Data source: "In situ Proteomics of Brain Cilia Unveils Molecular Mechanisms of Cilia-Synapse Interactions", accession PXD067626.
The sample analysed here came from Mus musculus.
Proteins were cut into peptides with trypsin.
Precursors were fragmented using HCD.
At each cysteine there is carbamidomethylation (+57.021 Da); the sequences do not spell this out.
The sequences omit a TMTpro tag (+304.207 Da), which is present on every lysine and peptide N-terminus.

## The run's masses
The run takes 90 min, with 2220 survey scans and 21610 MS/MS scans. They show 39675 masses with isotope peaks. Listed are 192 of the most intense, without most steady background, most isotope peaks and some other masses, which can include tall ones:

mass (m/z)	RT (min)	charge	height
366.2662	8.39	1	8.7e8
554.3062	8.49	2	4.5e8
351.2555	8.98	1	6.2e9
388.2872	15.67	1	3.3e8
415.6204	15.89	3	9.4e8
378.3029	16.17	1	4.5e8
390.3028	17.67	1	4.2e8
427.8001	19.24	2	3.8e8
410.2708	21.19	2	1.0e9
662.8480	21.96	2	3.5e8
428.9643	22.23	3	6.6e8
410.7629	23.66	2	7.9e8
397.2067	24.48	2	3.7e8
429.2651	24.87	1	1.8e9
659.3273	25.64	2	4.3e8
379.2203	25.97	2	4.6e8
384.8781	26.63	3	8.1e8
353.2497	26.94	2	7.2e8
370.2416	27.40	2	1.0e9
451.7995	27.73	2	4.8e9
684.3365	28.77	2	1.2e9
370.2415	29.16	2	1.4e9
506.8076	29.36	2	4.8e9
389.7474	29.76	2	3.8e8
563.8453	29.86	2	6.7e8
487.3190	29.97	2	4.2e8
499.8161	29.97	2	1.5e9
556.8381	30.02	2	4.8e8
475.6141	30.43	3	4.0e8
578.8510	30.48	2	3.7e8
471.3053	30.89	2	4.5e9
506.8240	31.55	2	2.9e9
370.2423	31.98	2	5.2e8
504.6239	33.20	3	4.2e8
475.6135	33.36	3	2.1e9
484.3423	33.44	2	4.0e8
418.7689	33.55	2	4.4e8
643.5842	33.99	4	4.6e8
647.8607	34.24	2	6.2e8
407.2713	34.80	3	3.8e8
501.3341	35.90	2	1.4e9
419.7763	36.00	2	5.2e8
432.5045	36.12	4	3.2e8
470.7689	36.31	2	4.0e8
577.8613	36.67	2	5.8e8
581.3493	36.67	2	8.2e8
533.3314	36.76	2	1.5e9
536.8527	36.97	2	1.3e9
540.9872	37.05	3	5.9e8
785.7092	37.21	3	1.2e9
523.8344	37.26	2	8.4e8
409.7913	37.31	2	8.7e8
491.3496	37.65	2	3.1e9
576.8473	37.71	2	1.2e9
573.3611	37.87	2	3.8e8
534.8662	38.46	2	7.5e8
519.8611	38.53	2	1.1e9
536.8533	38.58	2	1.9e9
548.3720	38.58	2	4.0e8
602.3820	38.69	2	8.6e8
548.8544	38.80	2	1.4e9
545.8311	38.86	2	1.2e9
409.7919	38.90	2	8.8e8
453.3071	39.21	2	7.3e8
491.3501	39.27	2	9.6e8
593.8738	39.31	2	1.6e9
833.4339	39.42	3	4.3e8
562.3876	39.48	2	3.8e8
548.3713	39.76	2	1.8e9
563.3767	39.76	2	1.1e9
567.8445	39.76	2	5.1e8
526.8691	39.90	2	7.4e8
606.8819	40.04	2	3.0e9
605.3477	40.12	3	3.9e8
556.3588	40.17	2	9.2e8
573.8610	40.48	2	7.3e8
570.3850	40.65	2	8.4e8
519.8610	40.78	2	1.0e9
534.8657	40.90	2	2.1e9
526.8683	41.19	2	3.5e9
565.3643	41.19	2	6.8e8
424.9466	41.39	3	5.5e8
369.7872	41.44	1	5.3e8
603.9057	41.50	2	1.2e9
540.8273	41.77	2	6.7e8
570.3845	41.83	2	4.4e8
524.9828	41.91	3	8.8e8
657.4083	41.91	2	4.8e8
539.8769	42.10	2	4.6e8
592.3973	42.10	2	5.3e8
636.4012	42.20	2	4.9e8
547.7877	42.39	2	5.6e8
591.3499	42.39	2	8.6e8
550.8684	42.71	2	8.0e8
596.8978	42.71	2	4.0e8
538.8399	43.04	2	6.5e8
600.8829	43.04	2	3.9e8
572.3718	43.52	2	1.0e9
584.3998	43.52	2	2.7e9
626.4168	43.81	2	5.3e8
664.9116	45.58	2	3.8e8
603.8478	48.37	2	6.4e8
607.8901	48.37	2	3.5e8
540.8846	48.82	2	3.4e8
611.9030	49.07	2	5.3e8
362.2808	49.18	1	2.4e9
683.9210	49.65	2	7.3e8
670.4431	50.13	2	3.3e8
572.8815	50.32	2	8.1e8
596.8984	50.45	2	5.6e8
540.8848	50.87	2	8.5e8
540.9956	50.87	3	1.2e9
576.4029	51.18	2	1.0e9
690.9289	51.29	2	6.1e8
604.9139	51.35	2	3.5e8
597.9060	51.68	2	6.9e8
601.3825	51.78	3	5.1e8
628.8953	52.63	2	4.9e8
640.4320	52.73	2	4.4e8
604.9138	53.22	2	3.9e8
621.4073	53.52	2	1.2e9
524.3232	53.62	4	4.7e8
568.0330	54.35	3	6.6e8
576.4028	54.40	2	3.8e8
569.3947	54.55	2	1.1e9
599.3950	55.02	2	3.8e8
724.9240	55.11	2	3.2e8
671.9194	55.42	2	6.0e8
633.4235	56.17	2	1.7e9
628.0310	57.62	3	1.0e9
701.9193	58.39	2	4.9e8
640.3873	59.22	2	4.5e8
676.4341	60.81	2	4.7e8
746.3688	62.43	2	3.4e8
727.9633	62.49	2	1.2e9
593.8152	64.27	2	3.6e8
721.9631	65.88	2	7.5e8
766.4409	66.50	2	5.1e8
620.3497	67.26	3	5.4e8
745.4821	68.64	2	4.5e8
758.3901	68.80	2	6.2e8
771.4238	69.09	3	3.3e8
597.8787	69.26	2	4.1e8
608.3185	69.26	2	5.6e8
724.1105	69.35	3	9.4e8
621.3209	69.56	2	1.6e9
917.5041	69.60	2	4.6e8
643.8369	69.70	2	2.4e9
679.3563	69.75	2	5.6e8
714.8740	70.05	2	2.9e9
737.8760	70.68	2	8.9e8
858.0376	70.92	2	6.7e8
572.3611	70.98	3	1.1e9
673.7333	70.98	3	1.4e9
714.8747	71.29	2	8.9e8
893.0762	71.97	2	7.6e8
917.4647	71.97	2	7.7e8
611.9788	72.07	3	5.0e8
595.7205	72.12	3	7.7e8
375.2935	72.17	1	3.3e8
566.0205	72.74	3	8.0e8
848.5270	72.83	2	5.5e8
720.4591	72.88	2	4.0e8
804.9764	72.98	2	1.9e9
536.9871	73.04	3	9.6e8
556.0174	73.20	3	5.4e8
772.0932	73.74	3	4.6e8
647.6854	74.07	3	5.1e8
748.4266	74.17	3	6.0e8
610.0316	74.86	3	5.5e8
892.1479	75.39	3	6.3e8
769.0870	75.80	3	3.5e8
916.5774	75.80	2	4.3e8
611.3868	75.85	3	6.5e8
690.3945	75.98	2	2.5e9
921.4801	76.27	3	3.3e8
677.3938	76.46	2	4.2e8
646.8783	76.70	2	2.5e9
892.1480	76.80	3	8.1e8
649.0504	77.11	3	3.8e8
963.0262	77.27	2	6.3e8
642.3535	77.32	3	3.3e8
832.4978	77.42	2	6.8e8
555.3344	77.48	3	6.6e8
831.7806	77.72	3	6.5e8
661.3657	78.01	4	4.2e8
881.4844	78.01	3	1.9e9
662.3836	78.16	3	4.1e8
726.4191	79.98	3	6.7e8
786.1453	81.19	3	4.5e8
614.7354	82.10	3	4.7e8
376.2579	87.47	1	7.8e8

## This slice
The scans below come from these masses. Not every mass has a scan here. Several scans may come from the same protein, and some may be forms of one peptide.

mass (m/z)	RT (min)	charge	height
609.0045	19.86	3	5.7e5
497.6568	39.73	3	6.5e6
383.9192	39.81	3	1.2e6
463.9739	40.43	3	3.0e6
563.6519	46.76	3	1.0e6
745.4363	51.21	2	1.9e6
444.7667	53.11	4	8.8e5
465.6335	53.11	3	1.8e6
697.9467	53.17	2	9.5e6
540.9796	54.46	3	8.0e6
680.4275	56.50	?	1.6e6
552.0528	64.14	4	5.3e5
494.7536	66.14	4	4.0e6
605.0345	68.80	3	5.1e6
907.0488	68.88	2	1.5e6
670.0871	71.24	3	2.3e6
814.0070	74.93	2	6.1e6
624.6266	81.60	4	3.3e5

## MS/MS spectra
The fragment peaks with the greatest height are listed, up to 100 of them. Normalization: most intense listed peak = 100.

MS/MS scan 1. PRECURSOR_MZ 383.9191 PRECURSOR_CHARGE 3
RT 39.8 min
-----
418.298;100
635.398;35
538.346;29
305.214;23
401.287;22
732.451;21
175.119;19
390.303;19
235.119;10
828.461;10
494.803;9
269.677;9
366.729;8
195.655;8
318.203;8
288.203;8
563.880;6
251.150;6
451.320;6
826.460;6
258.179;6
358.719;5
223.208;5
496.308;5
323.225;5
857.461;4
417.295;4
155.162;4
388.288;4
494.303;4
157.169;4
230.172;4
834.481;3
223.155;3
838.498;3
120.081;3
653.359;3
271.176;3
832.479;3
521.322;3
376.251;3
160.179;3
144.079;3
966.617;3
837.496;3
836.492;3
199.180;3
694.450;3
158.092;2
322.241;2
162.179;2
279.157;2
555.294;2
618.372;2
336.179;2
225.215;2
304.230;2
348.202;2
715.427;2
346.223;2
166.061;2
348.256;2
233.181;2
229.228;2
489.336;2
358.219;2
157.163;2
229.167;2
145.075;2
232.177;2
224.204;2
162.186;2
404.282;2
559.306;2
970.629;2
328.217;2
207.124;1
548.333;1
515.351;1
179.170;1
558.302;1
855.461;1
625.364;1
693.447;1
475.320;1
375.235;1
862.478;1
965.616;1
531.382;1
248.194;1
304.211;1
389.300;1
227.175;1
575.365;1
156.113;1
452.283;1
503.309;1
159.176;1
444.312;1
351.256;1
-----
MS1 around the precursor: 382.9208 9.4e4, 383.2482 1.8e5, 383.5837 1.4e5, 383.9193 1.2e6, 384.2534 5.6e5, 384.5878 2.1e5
Putative peptide: IPPHLLR - 0.95 / LPPHIIR - 0.05
These differ only by I and L, which have the same mass.
Annotation (first sequence): 158.092 (y1-NH3), 175.119 (y1), 199.180 (internal LL-CO), 207.124 (internal PH-CO), 223.155 (internal HL-CO), 227.175 (internal LL), 235.119 (internal PH), 251.150 (internal HL), 269.677 (y4++), 271.176 (y2-NH3), 288.203 (y2), 305.214 (cleaved tag), 318.203 (y5++), 348.202 (internal PHL), 358.219 (y6-NH3++), 366.729 (y6++), 375.235 (b4++), 390.303 (a1), 401.287 (y3), 418.298 (b1), 515.351 (b2), 521.322 (y4-NH3), 538.346 (y4), 618.372 (y5-NH3), 635.398 (y5), 715.427 (y6-NH3), 732.451 (y6)

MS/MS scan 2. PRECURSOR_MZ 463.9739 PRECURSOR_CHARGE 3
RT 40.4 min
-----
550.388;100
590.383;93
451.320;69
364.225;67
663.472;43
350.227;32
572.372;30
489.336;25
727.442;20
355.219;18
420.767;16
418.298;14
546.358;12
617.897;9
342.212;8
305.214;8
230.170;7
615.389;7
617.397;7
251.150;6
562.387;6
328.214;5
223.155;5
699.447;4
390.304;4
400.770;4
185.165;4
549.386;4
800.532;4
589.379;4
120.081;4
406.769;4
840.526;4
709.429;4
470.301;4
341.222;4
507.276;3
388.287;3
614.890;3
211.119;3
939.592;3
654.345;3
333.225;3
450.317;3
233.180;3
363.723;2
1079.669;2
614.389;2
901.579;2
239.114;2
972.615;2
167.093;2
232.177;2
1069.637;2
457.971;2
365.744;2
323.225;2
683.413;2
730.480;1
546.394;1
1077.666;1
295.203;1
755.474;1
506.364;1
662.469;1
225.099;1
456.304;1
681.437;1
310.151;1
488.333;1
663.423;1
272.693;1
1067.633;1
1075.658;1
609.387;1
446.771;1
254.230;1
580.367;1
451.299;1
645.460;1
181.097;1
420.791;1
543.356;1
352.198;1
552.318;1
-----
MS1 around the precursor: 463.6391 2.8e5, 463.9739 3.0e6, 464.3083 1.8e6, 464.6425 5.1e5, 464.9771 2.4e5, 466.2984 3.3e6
Putative peptide: IATHLVK - 0.99
Annotation: 211.119 (internal TH-CO), 223.155 (internal HL-CO), 239.114 (internal TH), 251.150 (internal HL), 305.214 (cleaved tag), 310.151 (internal ATH), 352.198 (internal THL), 355.219 (b4-H2O++), 364.225 (b4++), 390.304 (a1), 400.770 (y4++), 418.298 (b1), 420.767 (b5++), 451.320 (y1), 457.971 (precursor-H2O+++), 470.301 (b6++), 489.336 (b2), 550.388 (y2), 562.387 (a3), 572.372 (b3-H2O), 590.383 (b3), 645.460 (y3-H2O), 663.472 (y3), 699.447 (a4), 709.429 (b4-H2O), 727.442 (b4), 800.532 (y4), 840.526 (b5), 901.579 (y5), 939.592 (b6), 972.615 (y6)

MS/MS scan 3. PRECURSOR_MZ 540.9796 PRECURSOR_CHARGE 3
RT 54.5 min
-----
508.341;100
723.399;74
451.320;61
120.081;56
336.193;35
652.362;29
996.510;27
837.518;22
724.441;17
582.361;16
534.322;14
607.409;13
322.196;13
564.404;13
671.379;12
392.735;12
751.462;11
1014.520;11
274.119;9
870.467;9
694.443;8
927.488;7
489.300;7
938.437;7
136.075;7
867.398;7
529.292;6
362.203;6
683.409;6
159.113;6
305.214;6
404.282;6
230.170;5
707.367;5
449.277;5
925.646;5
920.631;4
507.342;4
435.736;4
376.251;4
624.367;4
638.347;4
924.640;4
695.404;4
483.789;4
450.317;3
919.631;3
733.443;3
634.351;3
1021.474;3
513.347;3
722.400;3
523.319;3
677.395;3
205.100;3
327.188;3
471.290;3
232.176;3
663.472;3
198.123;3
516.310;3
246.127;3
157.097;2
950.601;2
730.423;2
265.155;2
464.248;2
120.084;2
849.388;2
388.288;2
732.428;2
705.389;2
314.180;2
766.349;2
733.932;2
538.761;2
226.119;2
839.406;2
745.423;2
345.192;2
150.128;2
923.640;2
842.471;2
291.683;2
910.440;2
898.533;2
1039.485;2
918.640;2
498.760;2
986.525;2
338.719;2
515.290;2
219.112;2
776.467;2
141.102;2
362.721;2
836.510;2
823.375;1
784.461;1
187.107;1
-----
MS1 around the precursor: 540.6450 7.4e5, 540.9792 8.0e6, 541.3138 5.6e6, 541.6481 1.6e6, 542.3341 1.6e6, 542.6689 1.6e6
Putative peptide: PSYAFGSVGK - 0.99
Annotation: 120.081 (immonium F), 136.075 (immonium Y), 157.097 (internal VG), 159.113 (internal SV-CO), 187.107 (internal SV), 219.112 (internal AF), 305.214 (cleaved tag), 338.719 (y4-H2O++), 451.320 (y1), 471.290 (b2-H2O), 489.300 (b2), 508.341 (y2), 607.409 (y3), 624.367 (a3), 634.351 (b3-H2O), 652.362 (b3), 694.443 (y4), 695.404 (a4), 705.389 (b4-H2O), 723.399 (b4), 751.462 (y5), 842.471 (a5), 870.467 (b5), 898.533 (y6), 927.488 (b6), 986.525 (a7), 996.510 (b7-H2O), 1014.520 (b7)

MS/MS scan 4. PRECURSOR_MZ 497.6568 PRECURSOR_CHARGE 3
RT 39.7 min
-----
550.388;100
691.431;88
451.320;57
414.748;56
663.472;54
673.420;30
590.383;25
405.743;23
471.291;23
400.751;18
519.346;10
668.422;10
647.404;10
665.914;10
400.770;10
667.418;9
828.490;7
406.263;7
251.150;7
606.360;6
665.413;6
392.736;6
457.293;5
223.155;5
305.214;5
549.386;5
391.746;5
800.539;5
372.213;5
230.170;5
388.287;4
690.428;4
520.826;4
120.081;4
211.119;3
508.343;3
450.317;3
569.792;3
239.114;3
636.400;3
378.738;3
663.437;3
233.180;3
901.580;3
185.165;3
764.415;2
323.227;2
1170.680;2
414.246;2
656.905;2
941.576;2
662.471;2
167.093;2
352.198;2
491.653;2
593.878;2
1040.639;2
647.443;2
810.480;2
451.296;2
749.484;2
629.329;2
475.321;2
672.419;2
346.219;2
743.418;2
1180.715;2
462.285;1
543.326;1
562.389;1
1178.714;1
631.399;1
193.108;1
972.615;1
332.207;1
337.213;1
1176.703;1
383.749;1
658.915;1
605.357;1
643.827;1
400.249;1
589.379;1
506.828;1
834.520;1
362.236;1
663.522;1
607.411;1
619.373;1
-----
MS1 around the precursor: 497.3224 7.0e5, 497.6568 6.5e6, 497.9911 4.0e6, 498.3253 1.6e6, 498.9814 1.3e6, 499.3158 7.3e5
Relative to scan 2, this peptide measures about 101.05 Da heavier. The peaks in common include that scan's y1, y2, y3, y4, y4++, y5 and y6. Shifted by that mass, divided by the ion's charge: scan 2's b1 to 519.346 (b2 here), b2 to 590.383 (b3 here), b3 to 691.431 (b4 here), b4 to 828.490 (b5 here), b4++ to 414.748 (b5++ here).
Putative peptide: TIATHLVK - 0.99
Annotation: 211.119 (internal TH-CO), 223.155 (internal HL-CO), 239.114 (internal TH), 251.150 (internal HL), 305.214 (cleaved tag), 352.198 (internal THL), 400.770 (y4++), 405.743 (b5-H2O++), 406.263 (b1), 414.748 (b5++), 451.296 (y5++), 451.320 (y1), 462.285 (b6-H2O++), 471.291 (b6++), 491.653 (precursor-H2O+++), 519.346 (b2), 520.826 (b7++), 550.388 (y2), 562.389 (a3), 590.383 (b3), 663.437 (a4), 663.472 (y3), 673.420 (b4-H2O), 691.431 (b4), 800.539 (y4), 810.480 (b5-H2O), 828.490 (b5), 901.580 (y5), 941.576 (b6), 972.615 (y6), 1040.639 (b7)

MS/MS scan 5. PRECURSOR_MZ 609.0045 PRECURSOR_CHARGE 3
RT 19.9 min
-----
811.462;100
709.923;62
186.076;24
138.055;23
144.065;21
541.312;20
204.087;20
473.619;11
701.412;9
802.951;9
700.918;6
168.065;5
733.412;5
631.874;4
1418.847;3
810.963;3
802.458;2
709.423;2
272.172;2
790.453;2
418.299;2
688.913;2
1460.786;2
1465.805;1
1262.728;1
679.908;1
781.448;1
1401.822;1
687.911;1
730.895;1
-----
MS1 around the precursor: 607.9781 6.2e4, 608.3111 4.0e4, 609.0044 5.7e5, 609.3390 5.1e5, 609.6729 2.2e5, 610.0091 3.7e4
Putative peptide: not identified

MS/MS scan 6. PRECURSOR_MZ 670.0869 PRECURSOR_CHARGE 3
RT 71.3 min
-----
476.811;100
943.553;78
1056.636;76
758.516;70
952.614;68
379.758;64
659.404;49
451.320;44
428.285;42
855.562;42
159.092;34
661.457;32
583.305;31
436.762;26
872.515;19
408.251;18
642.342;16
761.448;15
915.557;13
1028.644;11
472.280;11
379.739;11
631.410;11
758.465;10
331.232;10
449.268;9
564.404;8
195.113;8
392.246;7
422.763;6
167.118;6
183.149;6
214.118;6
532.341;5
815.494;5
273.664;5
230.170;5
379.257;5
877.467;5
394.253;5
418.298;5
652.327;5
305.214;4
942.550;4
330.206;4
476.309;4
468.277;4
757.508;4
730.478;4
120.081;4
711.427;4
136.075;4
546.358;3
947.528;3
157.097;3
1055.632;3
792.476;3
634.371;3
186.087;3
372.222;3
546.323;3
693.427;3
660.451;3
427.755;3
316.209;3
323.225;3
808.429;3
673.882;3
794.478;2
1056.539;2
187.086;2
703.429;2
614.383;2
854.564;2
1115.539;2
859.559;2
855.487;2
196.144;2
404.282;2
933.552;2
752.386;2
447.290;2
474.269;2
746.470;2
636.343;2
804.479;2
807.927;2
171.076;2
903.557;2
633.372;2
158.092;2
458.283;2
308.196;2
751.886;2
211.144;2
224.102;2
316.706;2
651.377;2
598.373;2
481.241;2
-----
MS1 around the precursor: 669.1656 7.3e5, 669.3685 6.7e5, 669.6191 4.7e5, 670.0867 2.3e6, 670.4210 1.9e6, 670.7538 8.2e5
Putative peptide: SGPIVGGALPPPPIK - 0.99
Annotation: 157.097 (internal VG), 167.118 (internal PP-CO), 183.149 (internal PI-CO), 186.087 (internal GGA), 195.113 (internal PP), 211.144 (internal PI), 214.118 (internal VGG), 305.214 (cleaved tag), 308.196 (internal LPP), 331.232 (y3++), 379.758 (y4++), 392.246 (b1), 428.285 (y5++), 449.268 (b2), 451.320 (y1), 476.811 (y6++), 546.323 (b3), 564.404 (y2), 631.410 (a4), 659.404 (b4), 661.457 (y3), 730.478 (a5), 758.465 (b5), 758.516 (y4), 815.494 (b6), 855.562 (y5), 872.515 (b7), 915.557 (a8), 943.553 (b8), 952.614 (y6), 1028.644 (a9), 1056.636 (b9)

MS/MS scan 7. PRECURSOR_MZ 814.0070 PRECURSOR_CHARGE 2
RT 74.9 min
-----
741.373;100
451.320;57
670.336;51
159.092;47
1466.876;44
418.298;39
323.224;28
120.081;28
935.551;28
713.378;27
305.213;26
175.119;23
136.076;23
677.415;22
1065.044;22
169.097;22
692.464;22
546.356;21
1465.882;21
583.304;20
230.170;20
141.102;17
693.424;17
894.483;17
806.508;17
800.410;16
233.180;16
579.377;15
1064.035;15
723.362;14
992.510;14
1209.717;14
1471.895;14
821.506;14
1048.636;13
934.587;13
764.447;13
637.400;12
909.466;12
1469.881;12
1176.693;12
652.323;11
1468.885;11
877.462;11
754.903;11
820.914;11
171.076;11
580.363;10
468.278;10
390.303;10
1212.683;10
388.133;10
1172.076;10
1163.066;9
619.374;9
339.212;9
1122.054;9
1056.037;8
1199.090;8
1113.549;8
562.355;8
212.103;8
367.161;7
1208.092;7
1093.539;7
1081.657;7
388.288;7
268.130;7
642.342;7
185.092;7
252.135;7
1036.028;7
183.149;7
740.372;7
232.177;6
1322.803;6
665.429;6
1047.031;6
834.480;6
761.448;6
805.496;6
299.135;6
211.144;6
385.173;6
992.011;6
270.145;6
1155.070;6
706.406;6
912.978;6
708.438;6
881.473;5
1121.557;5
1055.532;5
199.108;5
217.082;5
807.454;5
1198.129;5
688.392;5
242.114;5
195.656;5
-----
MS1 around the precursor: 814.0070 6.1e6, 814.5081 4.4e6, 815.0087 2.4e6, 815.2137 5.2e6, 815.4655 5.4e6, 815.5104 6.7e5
Putative peptide: LQFLELQK - 0.99
Annotation: 120.081 (immonium F), 305.213 (cleaved tag), 390.303 (a1), 418.298 (b1), 451.320 (y1), 546.356 (b2), 562.355 (y2-NH3), 579.377 (y2), 665.429 (a3), 692.464 (y3), 693.424 (b3), 805.496 (precursor-NH3++), 806.508 (b4), 821.506 (y4), 934.587 (y5), 935.551 (b5), 1048.636 (b6), 1081.657 (y6), 1176.693 (b7), 1209.717 (y7)

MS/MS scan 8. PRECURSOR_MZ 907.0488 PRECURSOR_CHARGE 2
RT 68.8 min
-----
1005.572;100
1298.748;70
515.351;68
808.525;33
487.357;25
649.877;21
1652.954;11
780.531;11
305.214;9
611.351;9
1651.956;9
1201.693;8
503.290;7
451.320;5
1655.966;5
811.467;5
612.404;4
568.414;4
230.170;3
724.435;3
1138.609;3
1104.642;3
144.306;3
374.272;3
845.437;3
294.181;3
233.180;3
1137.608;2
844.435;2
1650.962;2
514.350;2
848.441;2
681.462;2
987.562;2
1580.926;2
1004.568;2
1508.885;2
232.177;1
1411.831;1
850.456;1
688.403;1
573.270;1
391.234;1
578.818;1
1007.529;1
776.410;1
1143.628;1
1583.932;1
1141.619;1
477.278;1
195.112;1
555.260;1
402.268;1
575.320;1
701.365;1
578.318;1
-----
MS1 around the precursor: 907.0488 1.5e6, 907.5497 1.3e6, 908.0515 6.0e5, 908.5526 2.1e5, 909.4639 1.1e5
Putative peptide: PLPPVPPSICK - 0.99
Annotation: 195.112 (internal PP), 294.181 (internal PPV), 305.214 (cleaved tag), 374.272 (a1), 391.234 (internal PPVP), 402.268 (b1), 451.320 (y1), 487.357 (a2), 503.290 (y6++), 515.351 (b2), 555.260 (internal PPSIC), 575.320 (internal PPVPPS), 611.351 (y2), 612.404 (b3), 649.877 (y9++), 724.435 (y3), 780.531 (a5), 808.525 (b5), 811.467 (y4), 987.562 (y6-H2O), 1005.572 (y6), 1104.642 (y7), 1201.693 (y8), 1298.748 (y9), 1411.831 (y10)

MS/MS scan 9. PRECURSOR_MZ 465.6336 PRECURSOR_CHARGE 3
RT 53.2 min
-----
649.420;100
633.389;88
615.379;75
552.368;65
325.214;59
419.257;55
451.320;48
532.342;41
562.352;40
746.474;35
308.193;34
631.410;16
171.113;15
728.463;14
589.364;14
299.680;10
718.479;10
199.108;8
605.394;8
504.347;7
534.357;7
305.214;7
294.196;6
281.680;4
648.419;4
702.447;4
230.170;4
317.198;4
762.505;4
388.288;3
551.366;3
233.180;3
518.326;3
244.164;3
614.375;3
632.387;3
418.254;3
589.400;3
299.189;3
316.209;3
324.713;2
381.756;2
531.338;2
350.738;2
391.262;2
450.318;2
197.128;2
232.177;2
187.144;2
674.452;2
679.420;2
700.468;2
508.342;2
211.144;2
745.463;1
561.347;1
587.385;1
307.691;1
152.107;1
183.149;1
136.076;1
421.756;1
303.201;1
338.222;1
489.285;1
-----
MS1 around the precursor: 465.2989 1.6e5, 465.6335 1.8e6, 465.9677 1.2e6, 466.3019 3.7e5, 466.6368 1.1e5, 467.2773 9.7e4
Putative peptide: NLTLPTK - 0.99
Annotation: 171.113 (internal PT-CO), 183.149 (internal LP-CO), 199.108 (internal PT), 211.144 (internal LP), 305.214 (cleaved tag), 316.209 (y3-H2O++), 325.214 (y3++), 381.756 (y4++), 391.262 (a1), 419.257 (b1), 451.320 (y1), 504.347 (a2), 532.342 (b2), 534.357 (y2-H2O), 552.368 (y2), 605.394 (a3), 615.379 (b3-H2O), 631.410 (y3-H2O), 633.389 (b3), 649.420 (y3), 718.479 (a4), 728.463 (b4-H2O), 746.474 (b4), 762.505 (y4)

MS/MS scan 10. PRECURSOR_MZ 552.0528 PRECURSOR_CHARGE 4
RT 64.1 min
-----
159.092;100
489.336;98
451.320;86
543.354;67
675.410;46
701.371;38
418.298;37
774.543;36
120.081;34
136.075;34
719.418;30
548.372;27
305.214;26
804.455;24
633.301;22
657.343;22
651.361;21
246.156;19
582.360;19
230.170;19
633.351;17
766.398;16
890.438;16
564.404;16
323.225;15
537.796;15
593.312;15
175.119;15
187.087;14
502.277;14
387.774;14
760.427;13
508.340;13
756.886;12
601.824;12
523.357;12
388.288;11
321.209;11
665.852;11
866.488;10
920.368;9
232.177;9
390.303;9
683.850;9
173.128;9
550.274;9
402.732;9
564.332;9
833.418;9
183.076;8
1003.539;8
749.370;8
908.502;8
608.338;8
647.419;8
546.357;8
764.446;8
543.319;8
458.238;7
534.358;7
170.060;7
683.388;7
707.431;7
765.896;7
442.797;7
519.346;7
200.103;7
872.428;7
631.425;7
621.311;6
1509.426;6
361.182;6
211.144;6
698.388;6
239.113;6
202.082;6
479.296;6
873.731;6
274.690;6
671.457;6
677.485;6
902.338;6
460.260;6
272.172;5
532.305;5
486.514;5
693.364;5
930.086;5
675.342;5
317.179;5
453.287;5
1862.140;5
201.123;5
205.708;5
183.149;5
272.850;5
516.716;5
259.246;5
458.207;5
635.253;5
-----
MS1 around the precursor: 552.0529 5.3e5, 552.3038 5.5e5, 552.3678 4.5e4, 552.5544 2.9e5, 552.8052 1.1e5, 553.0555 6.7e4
Putative peptide: LAWEAQQAHFHMK - 0.99
Annotation: 120.081 (immonium F), 159.092 (immonium W), 200.103 (internal AQ), 305.214 (cleaved tag), 390.303 (a1), 418.298 (b1), 451.320 (y1), 489.336 (b2), 502.277 (y5++), 537.796 (y6++), 582.360 (y2), 593.312 (y7-NH3++), 601.824 (y7++), 647.419 (a3), 657.343 (y8-NH3++), 665.852 (y8++), 675.410 (b3), 701.371 (y9++), 719.418 (y3), 756.886 (y10-H2O++), 765.896 (y10++), 804.455 (b4), 866.488 (y4)

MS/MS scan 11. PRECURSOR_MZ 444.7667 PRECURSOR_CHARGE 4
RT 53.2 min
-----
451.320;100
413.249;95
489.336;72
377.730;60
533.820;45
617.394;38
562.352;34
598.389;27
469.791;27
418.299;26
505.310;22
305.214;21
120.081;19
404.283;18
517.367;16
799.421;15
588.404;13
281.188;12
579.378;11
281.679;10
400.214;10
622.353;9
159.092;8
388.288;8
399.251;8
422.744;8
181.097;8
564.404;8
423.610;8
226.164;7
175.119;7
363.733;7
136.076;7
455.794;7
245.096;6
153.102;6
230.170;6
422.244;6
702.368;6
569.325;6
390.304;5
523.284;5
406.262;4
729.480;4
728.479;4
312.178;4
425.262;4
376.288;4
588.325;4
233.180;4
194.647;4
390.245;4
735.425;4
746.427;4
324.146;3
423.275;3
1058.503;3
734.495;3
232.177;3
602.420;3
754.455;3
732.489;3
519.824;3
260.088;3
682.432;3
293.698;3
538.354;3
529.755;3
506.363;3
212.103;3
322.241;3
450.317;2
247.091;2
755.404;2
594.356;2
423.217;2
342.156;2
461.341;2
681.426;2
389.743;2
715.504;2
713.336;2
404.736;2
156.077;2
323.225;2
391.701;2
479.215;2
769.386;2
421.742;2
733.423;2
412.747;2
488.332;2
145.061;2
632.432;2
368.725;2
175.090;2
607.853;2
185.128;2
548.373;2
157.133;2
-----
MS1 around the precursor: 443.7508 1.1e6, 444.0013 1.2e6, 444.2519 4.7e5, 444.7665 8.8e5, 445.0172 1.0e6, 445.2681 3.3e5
Putative peptide: LAQHALAGMQK - 0.99
Annotation: 157.133 (internal AL-CO), 185.128 (internal AL), 226.164 (y1++), 281.679 (y2-NH3++), 305.214 (cleaved tag), 368.725 (b4-H2O++), 377.730 (b4++), 390.304 (a1), 404.736 (b5-NH3++), 413.249 (b5++), 418.299 (b1), 451.320 (y1), 461.341 (a2), 469.791 (b6++), 489.336 (b2), 505.310 (b7++), 533.820 (b8++), 562.352 (y2-NH3), 579.378 (y2), 617.394 (b3), 754.455 (b4)

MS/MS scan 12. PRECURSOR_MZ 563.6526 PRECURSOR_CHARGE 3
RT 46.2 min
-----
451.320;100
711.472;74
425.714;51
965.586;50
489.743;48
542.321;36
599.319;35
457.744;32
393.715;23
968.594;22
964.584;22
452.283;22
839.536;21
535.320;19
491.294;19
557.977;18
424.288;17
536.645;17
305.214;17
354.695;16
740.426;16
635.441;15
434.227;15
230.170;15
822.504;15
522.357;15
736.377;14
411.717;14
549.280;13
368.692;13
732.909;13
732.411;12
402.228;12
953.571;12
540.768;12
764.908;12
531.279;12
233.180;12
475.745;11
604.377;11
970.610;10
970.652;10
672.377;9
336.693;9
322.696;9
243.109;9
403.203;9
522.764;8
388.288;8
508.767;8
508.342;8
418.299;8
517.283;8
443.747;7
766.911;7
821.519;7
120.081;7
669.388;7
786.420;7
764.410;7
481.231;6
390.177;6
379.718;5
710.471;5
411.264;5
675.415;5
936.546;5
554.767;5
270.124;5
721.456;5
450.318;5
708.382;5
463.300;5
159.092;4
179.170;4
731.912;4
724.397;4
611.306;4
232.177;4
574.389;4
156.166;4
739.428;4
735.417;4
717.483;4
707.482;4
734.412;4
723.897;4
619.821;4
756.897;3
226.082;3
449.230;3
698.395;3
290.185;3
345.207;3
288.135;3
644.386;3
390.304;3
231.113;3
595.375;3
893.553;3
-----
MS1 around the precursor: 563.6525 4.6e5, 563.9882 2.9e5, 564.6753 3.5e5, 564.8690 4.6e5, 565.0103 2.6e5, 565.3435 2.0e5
Putative peptide: FM(+15.99)HNQFLK - 0.98
Annotation: 120.081 (immonium F), 305.214 (cleaved tag), 368.692 (b3++), 390.177 (internal NQF), 424.288 (a1), 425.714 (b4++), 451.320 (y1), 452.283 (b1), 481.231 (b5-NH3++), 489.743 (b5++), 535.320 (b2-CH4SO), 542.321 (precursor-CH4SO+++), 554.767 (b6-NH3++), 557.977 (precursor-NH3+++), 599.319 (b2), 611.306 (b7-NH3++), 619.821 (b7++), 672.377 (b3-CH4SO), 708.382 (a3), 711.472 (y3), 736.377 (b3), 786.420 (b4-CH4SO), 821.519 (y4-H2O), 822.504 (y4-NH3), 839.536 (y4), 936.546 (y5-NH3), 953.571 (y5)

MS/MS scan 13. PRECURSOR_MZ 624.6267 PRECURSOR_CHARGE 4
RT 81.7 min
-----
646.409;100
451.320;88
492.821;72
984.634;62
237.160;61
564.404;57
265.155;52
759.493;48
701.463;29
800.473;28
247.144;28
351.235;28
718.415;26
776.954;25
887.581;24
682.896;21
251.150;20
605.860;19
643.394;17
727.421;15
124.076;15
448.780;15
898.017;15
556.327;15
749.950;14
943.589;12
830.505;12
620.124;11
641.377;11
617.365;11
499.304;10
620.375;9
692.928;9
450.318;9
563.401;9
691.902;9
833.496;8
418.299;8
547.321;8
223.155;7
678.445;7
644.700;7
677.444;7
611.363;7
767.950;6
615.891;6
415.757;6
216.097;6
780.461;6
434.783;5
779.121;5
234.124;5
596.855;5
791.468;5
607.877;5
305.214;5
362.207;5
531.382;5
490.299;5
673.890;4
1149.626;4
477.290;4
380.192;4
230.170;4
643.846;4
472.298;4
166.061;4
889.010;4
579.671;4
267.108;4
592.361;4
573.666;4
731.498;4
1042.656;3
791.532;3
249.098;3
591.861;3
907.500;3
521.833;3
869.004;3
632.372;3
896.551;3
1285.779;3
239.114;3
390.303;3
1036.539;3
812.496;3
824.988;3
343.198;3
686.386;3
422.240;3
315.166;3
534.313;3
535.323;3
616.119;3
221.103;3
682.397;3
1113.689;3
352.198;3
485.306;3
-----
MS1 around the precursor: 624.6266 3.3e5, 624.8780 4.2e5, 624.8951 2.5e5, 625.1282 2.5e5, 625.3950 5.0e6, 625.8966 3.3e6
Putative peptide: LIDLHTNVATAVLEHIK - 0.99
Annotation: 216.097 (internal TN), 221.103 (internal HT-H2O), 223.155 (internal LH-CO), 239.114 (internal HT), 249.098 (internal EH-H2O), 251.150 (internal LH), 267.108 (internal EH), 305.214 (cleaved tag), 315.166 (internal TNV), 343.198 (internal VATA), 351.235 (y3++), 352.198 (internal LHT), 380.192 (internal LEH), 390.303 (a1), 415.757 (y4++), 418.299 (b1), 448.780 (b5++), 451.320 (y1), 472.298 (y5++), 490.299 (b6-H2O++), 499.304 (b6++), 521.833 (y6++), 531.382 (b2), 547.321 (b7-H2O++), 556.327 (b7++), 564.404 (y2), 579.671 (y13+++), 596.855 (b8-H2O++), 605.860 (b8++), 607.877 (y8++), 617.365 (y14+++), 620.124 (precursor-H2O++++), 620.375 (precursor-NH3++++), 632.372 (b9-H2O++), 641.377 (b9++), 643.394 (y9++), 644.700 (b15+++), 646.409 (b3), 682.397 (b16+++), 682.896 (b10-H2O++), 691.902 (b10++), 692.928 (y10++), 701.463 (y3), 718.415 (b11-H2O++), 727.421 (b11++), 731.498 (a4), 749.950 (y11++), 759.493 (b4), 767.950 (b12-H2O++), 776.954 (b12++), 791.468 (y12-H2O++), 800.473 (y12++), 812.496 (y4-H2O), 824.988 (b13-NH3++), 830.505 (y4), 833.496 (b13++), 869.004 (y13++), 889.010 (b14-H2O++), 896.551 (b5), 898.017 (b14++), 943.589 (y5), 1042.656 (y6), 1113.689 (y7), 1285.779 (y9)

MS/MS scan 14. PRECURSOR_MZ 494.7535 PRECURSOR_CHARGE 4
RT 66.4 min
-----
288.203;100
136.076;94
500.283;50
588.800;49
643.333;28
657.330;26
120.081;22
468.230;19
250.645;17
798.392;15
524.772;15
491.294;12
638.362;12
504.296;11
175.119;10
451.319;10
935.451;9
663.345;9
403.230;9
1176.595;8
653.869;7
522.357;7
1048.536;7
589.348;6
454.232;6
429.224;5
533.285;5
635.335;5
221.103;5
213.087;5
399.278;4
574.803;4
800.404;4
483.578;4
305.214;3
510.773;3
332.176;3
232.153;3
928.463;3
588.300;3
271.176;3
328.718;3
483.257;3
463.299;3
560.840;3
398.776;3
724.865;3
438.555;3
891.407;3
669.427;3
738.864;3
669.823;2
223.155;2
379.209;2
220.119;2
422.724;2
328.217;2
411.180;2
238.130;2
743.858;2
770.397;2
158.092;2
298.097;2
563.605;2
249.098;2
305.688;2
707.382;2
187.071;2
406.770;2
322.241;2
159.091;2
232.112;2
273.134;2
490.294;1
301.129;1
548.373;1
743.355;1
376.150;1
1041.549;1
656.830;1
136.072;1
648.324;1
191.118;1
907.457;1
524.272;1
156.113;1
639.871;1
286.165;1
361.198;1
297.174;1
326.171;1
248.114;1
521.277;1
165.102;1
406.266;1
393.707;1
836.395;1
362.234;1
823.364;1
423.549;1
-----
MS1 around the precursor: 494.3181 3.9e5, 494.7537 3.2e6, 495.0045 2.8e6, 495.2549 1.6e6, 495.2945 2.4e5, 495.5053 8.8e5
Putative peptide: WFCHIQHYPDIR - 0.99
Annotation: 120.081 (immonium F), 136.076 (immonium Y), 158.092 (y1-NH3), 159.091 (immonium W), 175.119 (y1), 213.087 (internal PD), 250.645 (y4++), 271.176 (y2-NH3), 273.134 (internal HY-CO), 288.203 (y2), 298.097 (internal CH), 301.129 (internal HY), 305.214 (cleaved tag), 326.171 (internal PDI), 332.176 (y5++), 376.150 (internal YPD), 379.209 (internal HIQ), 403.230 (y3), 411.180 (internal CHI), 438.555 (b7+++), 463.299 (a1), 468.230 (b4++), 483.257 (y4-NH3), 491.294 (b1), 500.283 (y4), 521.277 (y8++), 524.772 (b5++), 563.605 (b10+++), 588.800 (b6++), 638.362 (b2), 648.324 (b7-H2O++), 657.330 (b7++), 663.345 (y5), 669.823 (y10++), 738.864 (b8++), 743.355 (y11++), 743.858 (y11++ isotope), 770.397 (a3), 798.392 (b3), 800.404 (y6), 836.395 (b10-NH3++), 907.457 (a4), 928.463 (y7), 935.451 (b4), 1041.549 (y8), 1048.536 (b5), 1176.595 (b6)

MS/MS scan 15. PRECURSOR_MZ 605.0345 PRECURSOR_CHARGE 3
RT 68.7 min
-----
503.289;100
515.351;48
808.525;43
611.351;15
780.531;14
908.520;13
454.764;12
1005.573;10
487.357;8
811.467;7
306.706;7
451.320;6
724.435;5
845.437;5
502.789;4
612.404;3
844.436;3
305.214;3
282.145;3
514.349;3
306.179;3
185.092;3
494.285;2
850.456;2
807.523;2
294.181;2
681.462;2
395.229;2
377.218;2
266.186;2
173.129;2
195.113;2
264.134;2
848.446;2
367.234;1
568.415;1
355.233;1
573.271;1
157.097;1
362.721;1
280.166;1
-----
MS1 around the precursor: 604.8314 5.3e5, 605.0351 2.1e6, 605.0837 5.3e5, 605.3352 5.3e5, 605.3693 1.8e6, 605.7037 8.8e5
Same neutral mass as scan 8, in a different charge state and at about the same time. The peaks in common include scan 8's b3, b5, y1, y2, y3, y4, y6 and y6++.
Putative peptide: PLPPVPPSICK - 0.99
Annotation: 157.097 (internal PS-CO), 185.092 (internal PS), 195.113 (internal PP), 264.134 (internal PPS-H2O), 282.145 (internal PPS), 294.181 (internal PPV), 305.214 (cleaved tag), 306.179 (y2++), 362.721 (y3++), 395.229 (internal PPSI), 451.320 (y1), 454.764 (y5++), 487.357 (a2), 494.285 (y6-H2O++), 503.289 (y6++), 515.351 (b2), 611.351 (y2), 612.404 (b3), 724.435 (y3), 780.531 (a5), 808.525 (b5), 811.467 (y4), 908.520 (y5), 1005.573 (y6)

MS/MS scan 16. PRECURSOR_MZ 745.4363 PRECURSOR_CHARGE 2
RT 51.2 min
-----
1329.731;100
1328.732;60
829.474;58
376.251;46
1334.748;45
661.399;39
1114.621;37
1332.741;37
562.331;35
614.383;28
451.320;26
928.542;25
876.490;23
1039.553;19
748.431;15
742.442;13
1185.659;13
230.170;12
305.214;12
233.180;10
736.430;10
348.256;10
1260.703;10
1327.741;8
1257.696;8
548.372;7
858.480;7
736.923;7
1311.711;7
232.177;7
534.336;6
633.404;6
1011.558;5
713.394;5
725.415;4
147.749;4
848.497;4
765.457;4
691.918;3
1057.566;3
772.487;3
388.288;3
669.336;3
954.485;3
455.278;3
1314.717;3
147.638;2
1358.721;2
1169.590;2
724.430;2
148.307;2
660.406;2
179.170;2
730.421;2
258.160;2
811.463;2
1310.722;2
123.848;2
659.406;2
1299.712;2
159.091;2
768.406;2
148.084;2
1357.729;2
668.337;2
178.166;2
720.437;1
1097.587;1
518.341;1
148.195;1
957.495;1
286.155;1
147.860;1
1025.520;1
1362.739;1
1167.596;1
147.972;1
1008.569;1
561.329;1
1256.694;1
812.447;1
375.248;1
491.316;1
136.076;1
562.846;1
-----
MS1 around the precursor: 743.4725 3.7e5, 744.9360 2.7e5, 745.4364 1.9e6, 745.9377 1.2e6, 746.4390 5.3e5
Putative peptide: AWVSQYK - 0.99
Annotation: 136.076 (immonium Y), 159.091 (immonium W), 258.160 (internal WV-CO), 286.155 (internal WV), 305.214 (cleaved tag), 348.256 (a1), 376.251 (b1), 451.320 (y1), 534.336 (a2), 562.331 (b2), 614.383 (y2), 633.404 (a3), 661.399 (b3), 720.437 (a4), 724.430 (y3-H2O), 725.415 (y3-NH3), 730.421 (b4-H2O), 736.430 (precursor-H2O++), 736.923 (precursor-NH3++), 742.442 (y3), 748.431 (b4), 811.463 (y4-H2O), 812.447 (y4-NH3), 829.474 (y4), 848.497 (a5), 858.480 (b5-H2O), 876.490 (b5), 928.542 (y5), 1011.558 (a6), 1039.553 (b6), 1097.587 (y6-NH3), 1114.621 (y6)

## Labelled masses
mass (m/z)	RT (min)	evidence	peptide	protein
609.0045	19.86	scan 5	unknown	-
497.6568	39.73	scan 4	TIATHLVK	Eef1e1
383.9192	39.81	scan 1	IPPHLLR	Arfgef3 (or a close relative)
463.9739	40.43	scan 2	IATHLVK	Eef1e1
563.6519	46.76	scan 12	FM(+15.99)HNQFLK	Madd
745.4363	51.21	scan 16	AWVSQYK	Rint1
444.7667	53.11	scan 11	LAQHALAGMQK	Arfgef3
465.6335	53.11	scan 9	NLTLPTK	Madd
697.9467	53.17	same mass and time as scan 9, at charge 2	NLTLPTK	Madd
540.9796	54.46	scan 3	PSYAFGSVGK	Fkbp4
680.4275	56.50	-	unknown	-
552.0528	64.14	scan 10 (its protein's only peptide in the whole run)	LAWEAQQAHFHMK	Arhgap39 (rests on one peptide)
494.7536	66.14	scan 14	WFCHIQHYPDIR	Eef1e1
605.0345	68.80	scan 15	PLPPVPPSICK	Madd
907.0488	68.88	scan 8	PLPPVPPSICK	Madd
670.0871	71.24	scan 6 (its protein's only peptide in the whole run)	SGPIVGGALPPPPIK	Ythdf1 (rests on one peptide)
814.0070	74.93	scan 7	LQFLELQK	Rint1
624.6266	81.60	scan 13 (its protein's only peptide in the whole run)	LIDLHTNVATAVLEHIK	Scfd1 (rests on one peptide)

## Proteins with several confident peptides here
- Scans 1 and 11: 2 peptides of Brefeldin A-inhibited guanine nucleotide-exchange protein 3 (Arfgef3, Q3UGY8). These scans cover residues 40-46 and 64-74 of its 2170 residues. 1 of the peptides could also come from a close relative.
- Scans 2, 4 and 14: 3 peptides of Eukaryotic translation elongation factor 1 epsilon-1 (Eef1e1, Q9D1M4). These scans cover residues 46-53 and 145-156 of its 174 residues.
- Scans 7 and 16: 2 peptides of RAD50-interacting protein 1 (Rint1, Q8BZ36). These scans cover residues 459-465 and 503-510 of its 792 residues.
- Scans 8, 9, 12 and 15: 3 peptides of MAP kinase-activating death domain protein (Madd, Q80U28). These scans cover residues 737-747, 864-870 and 1566-1573 of its 1577 residues.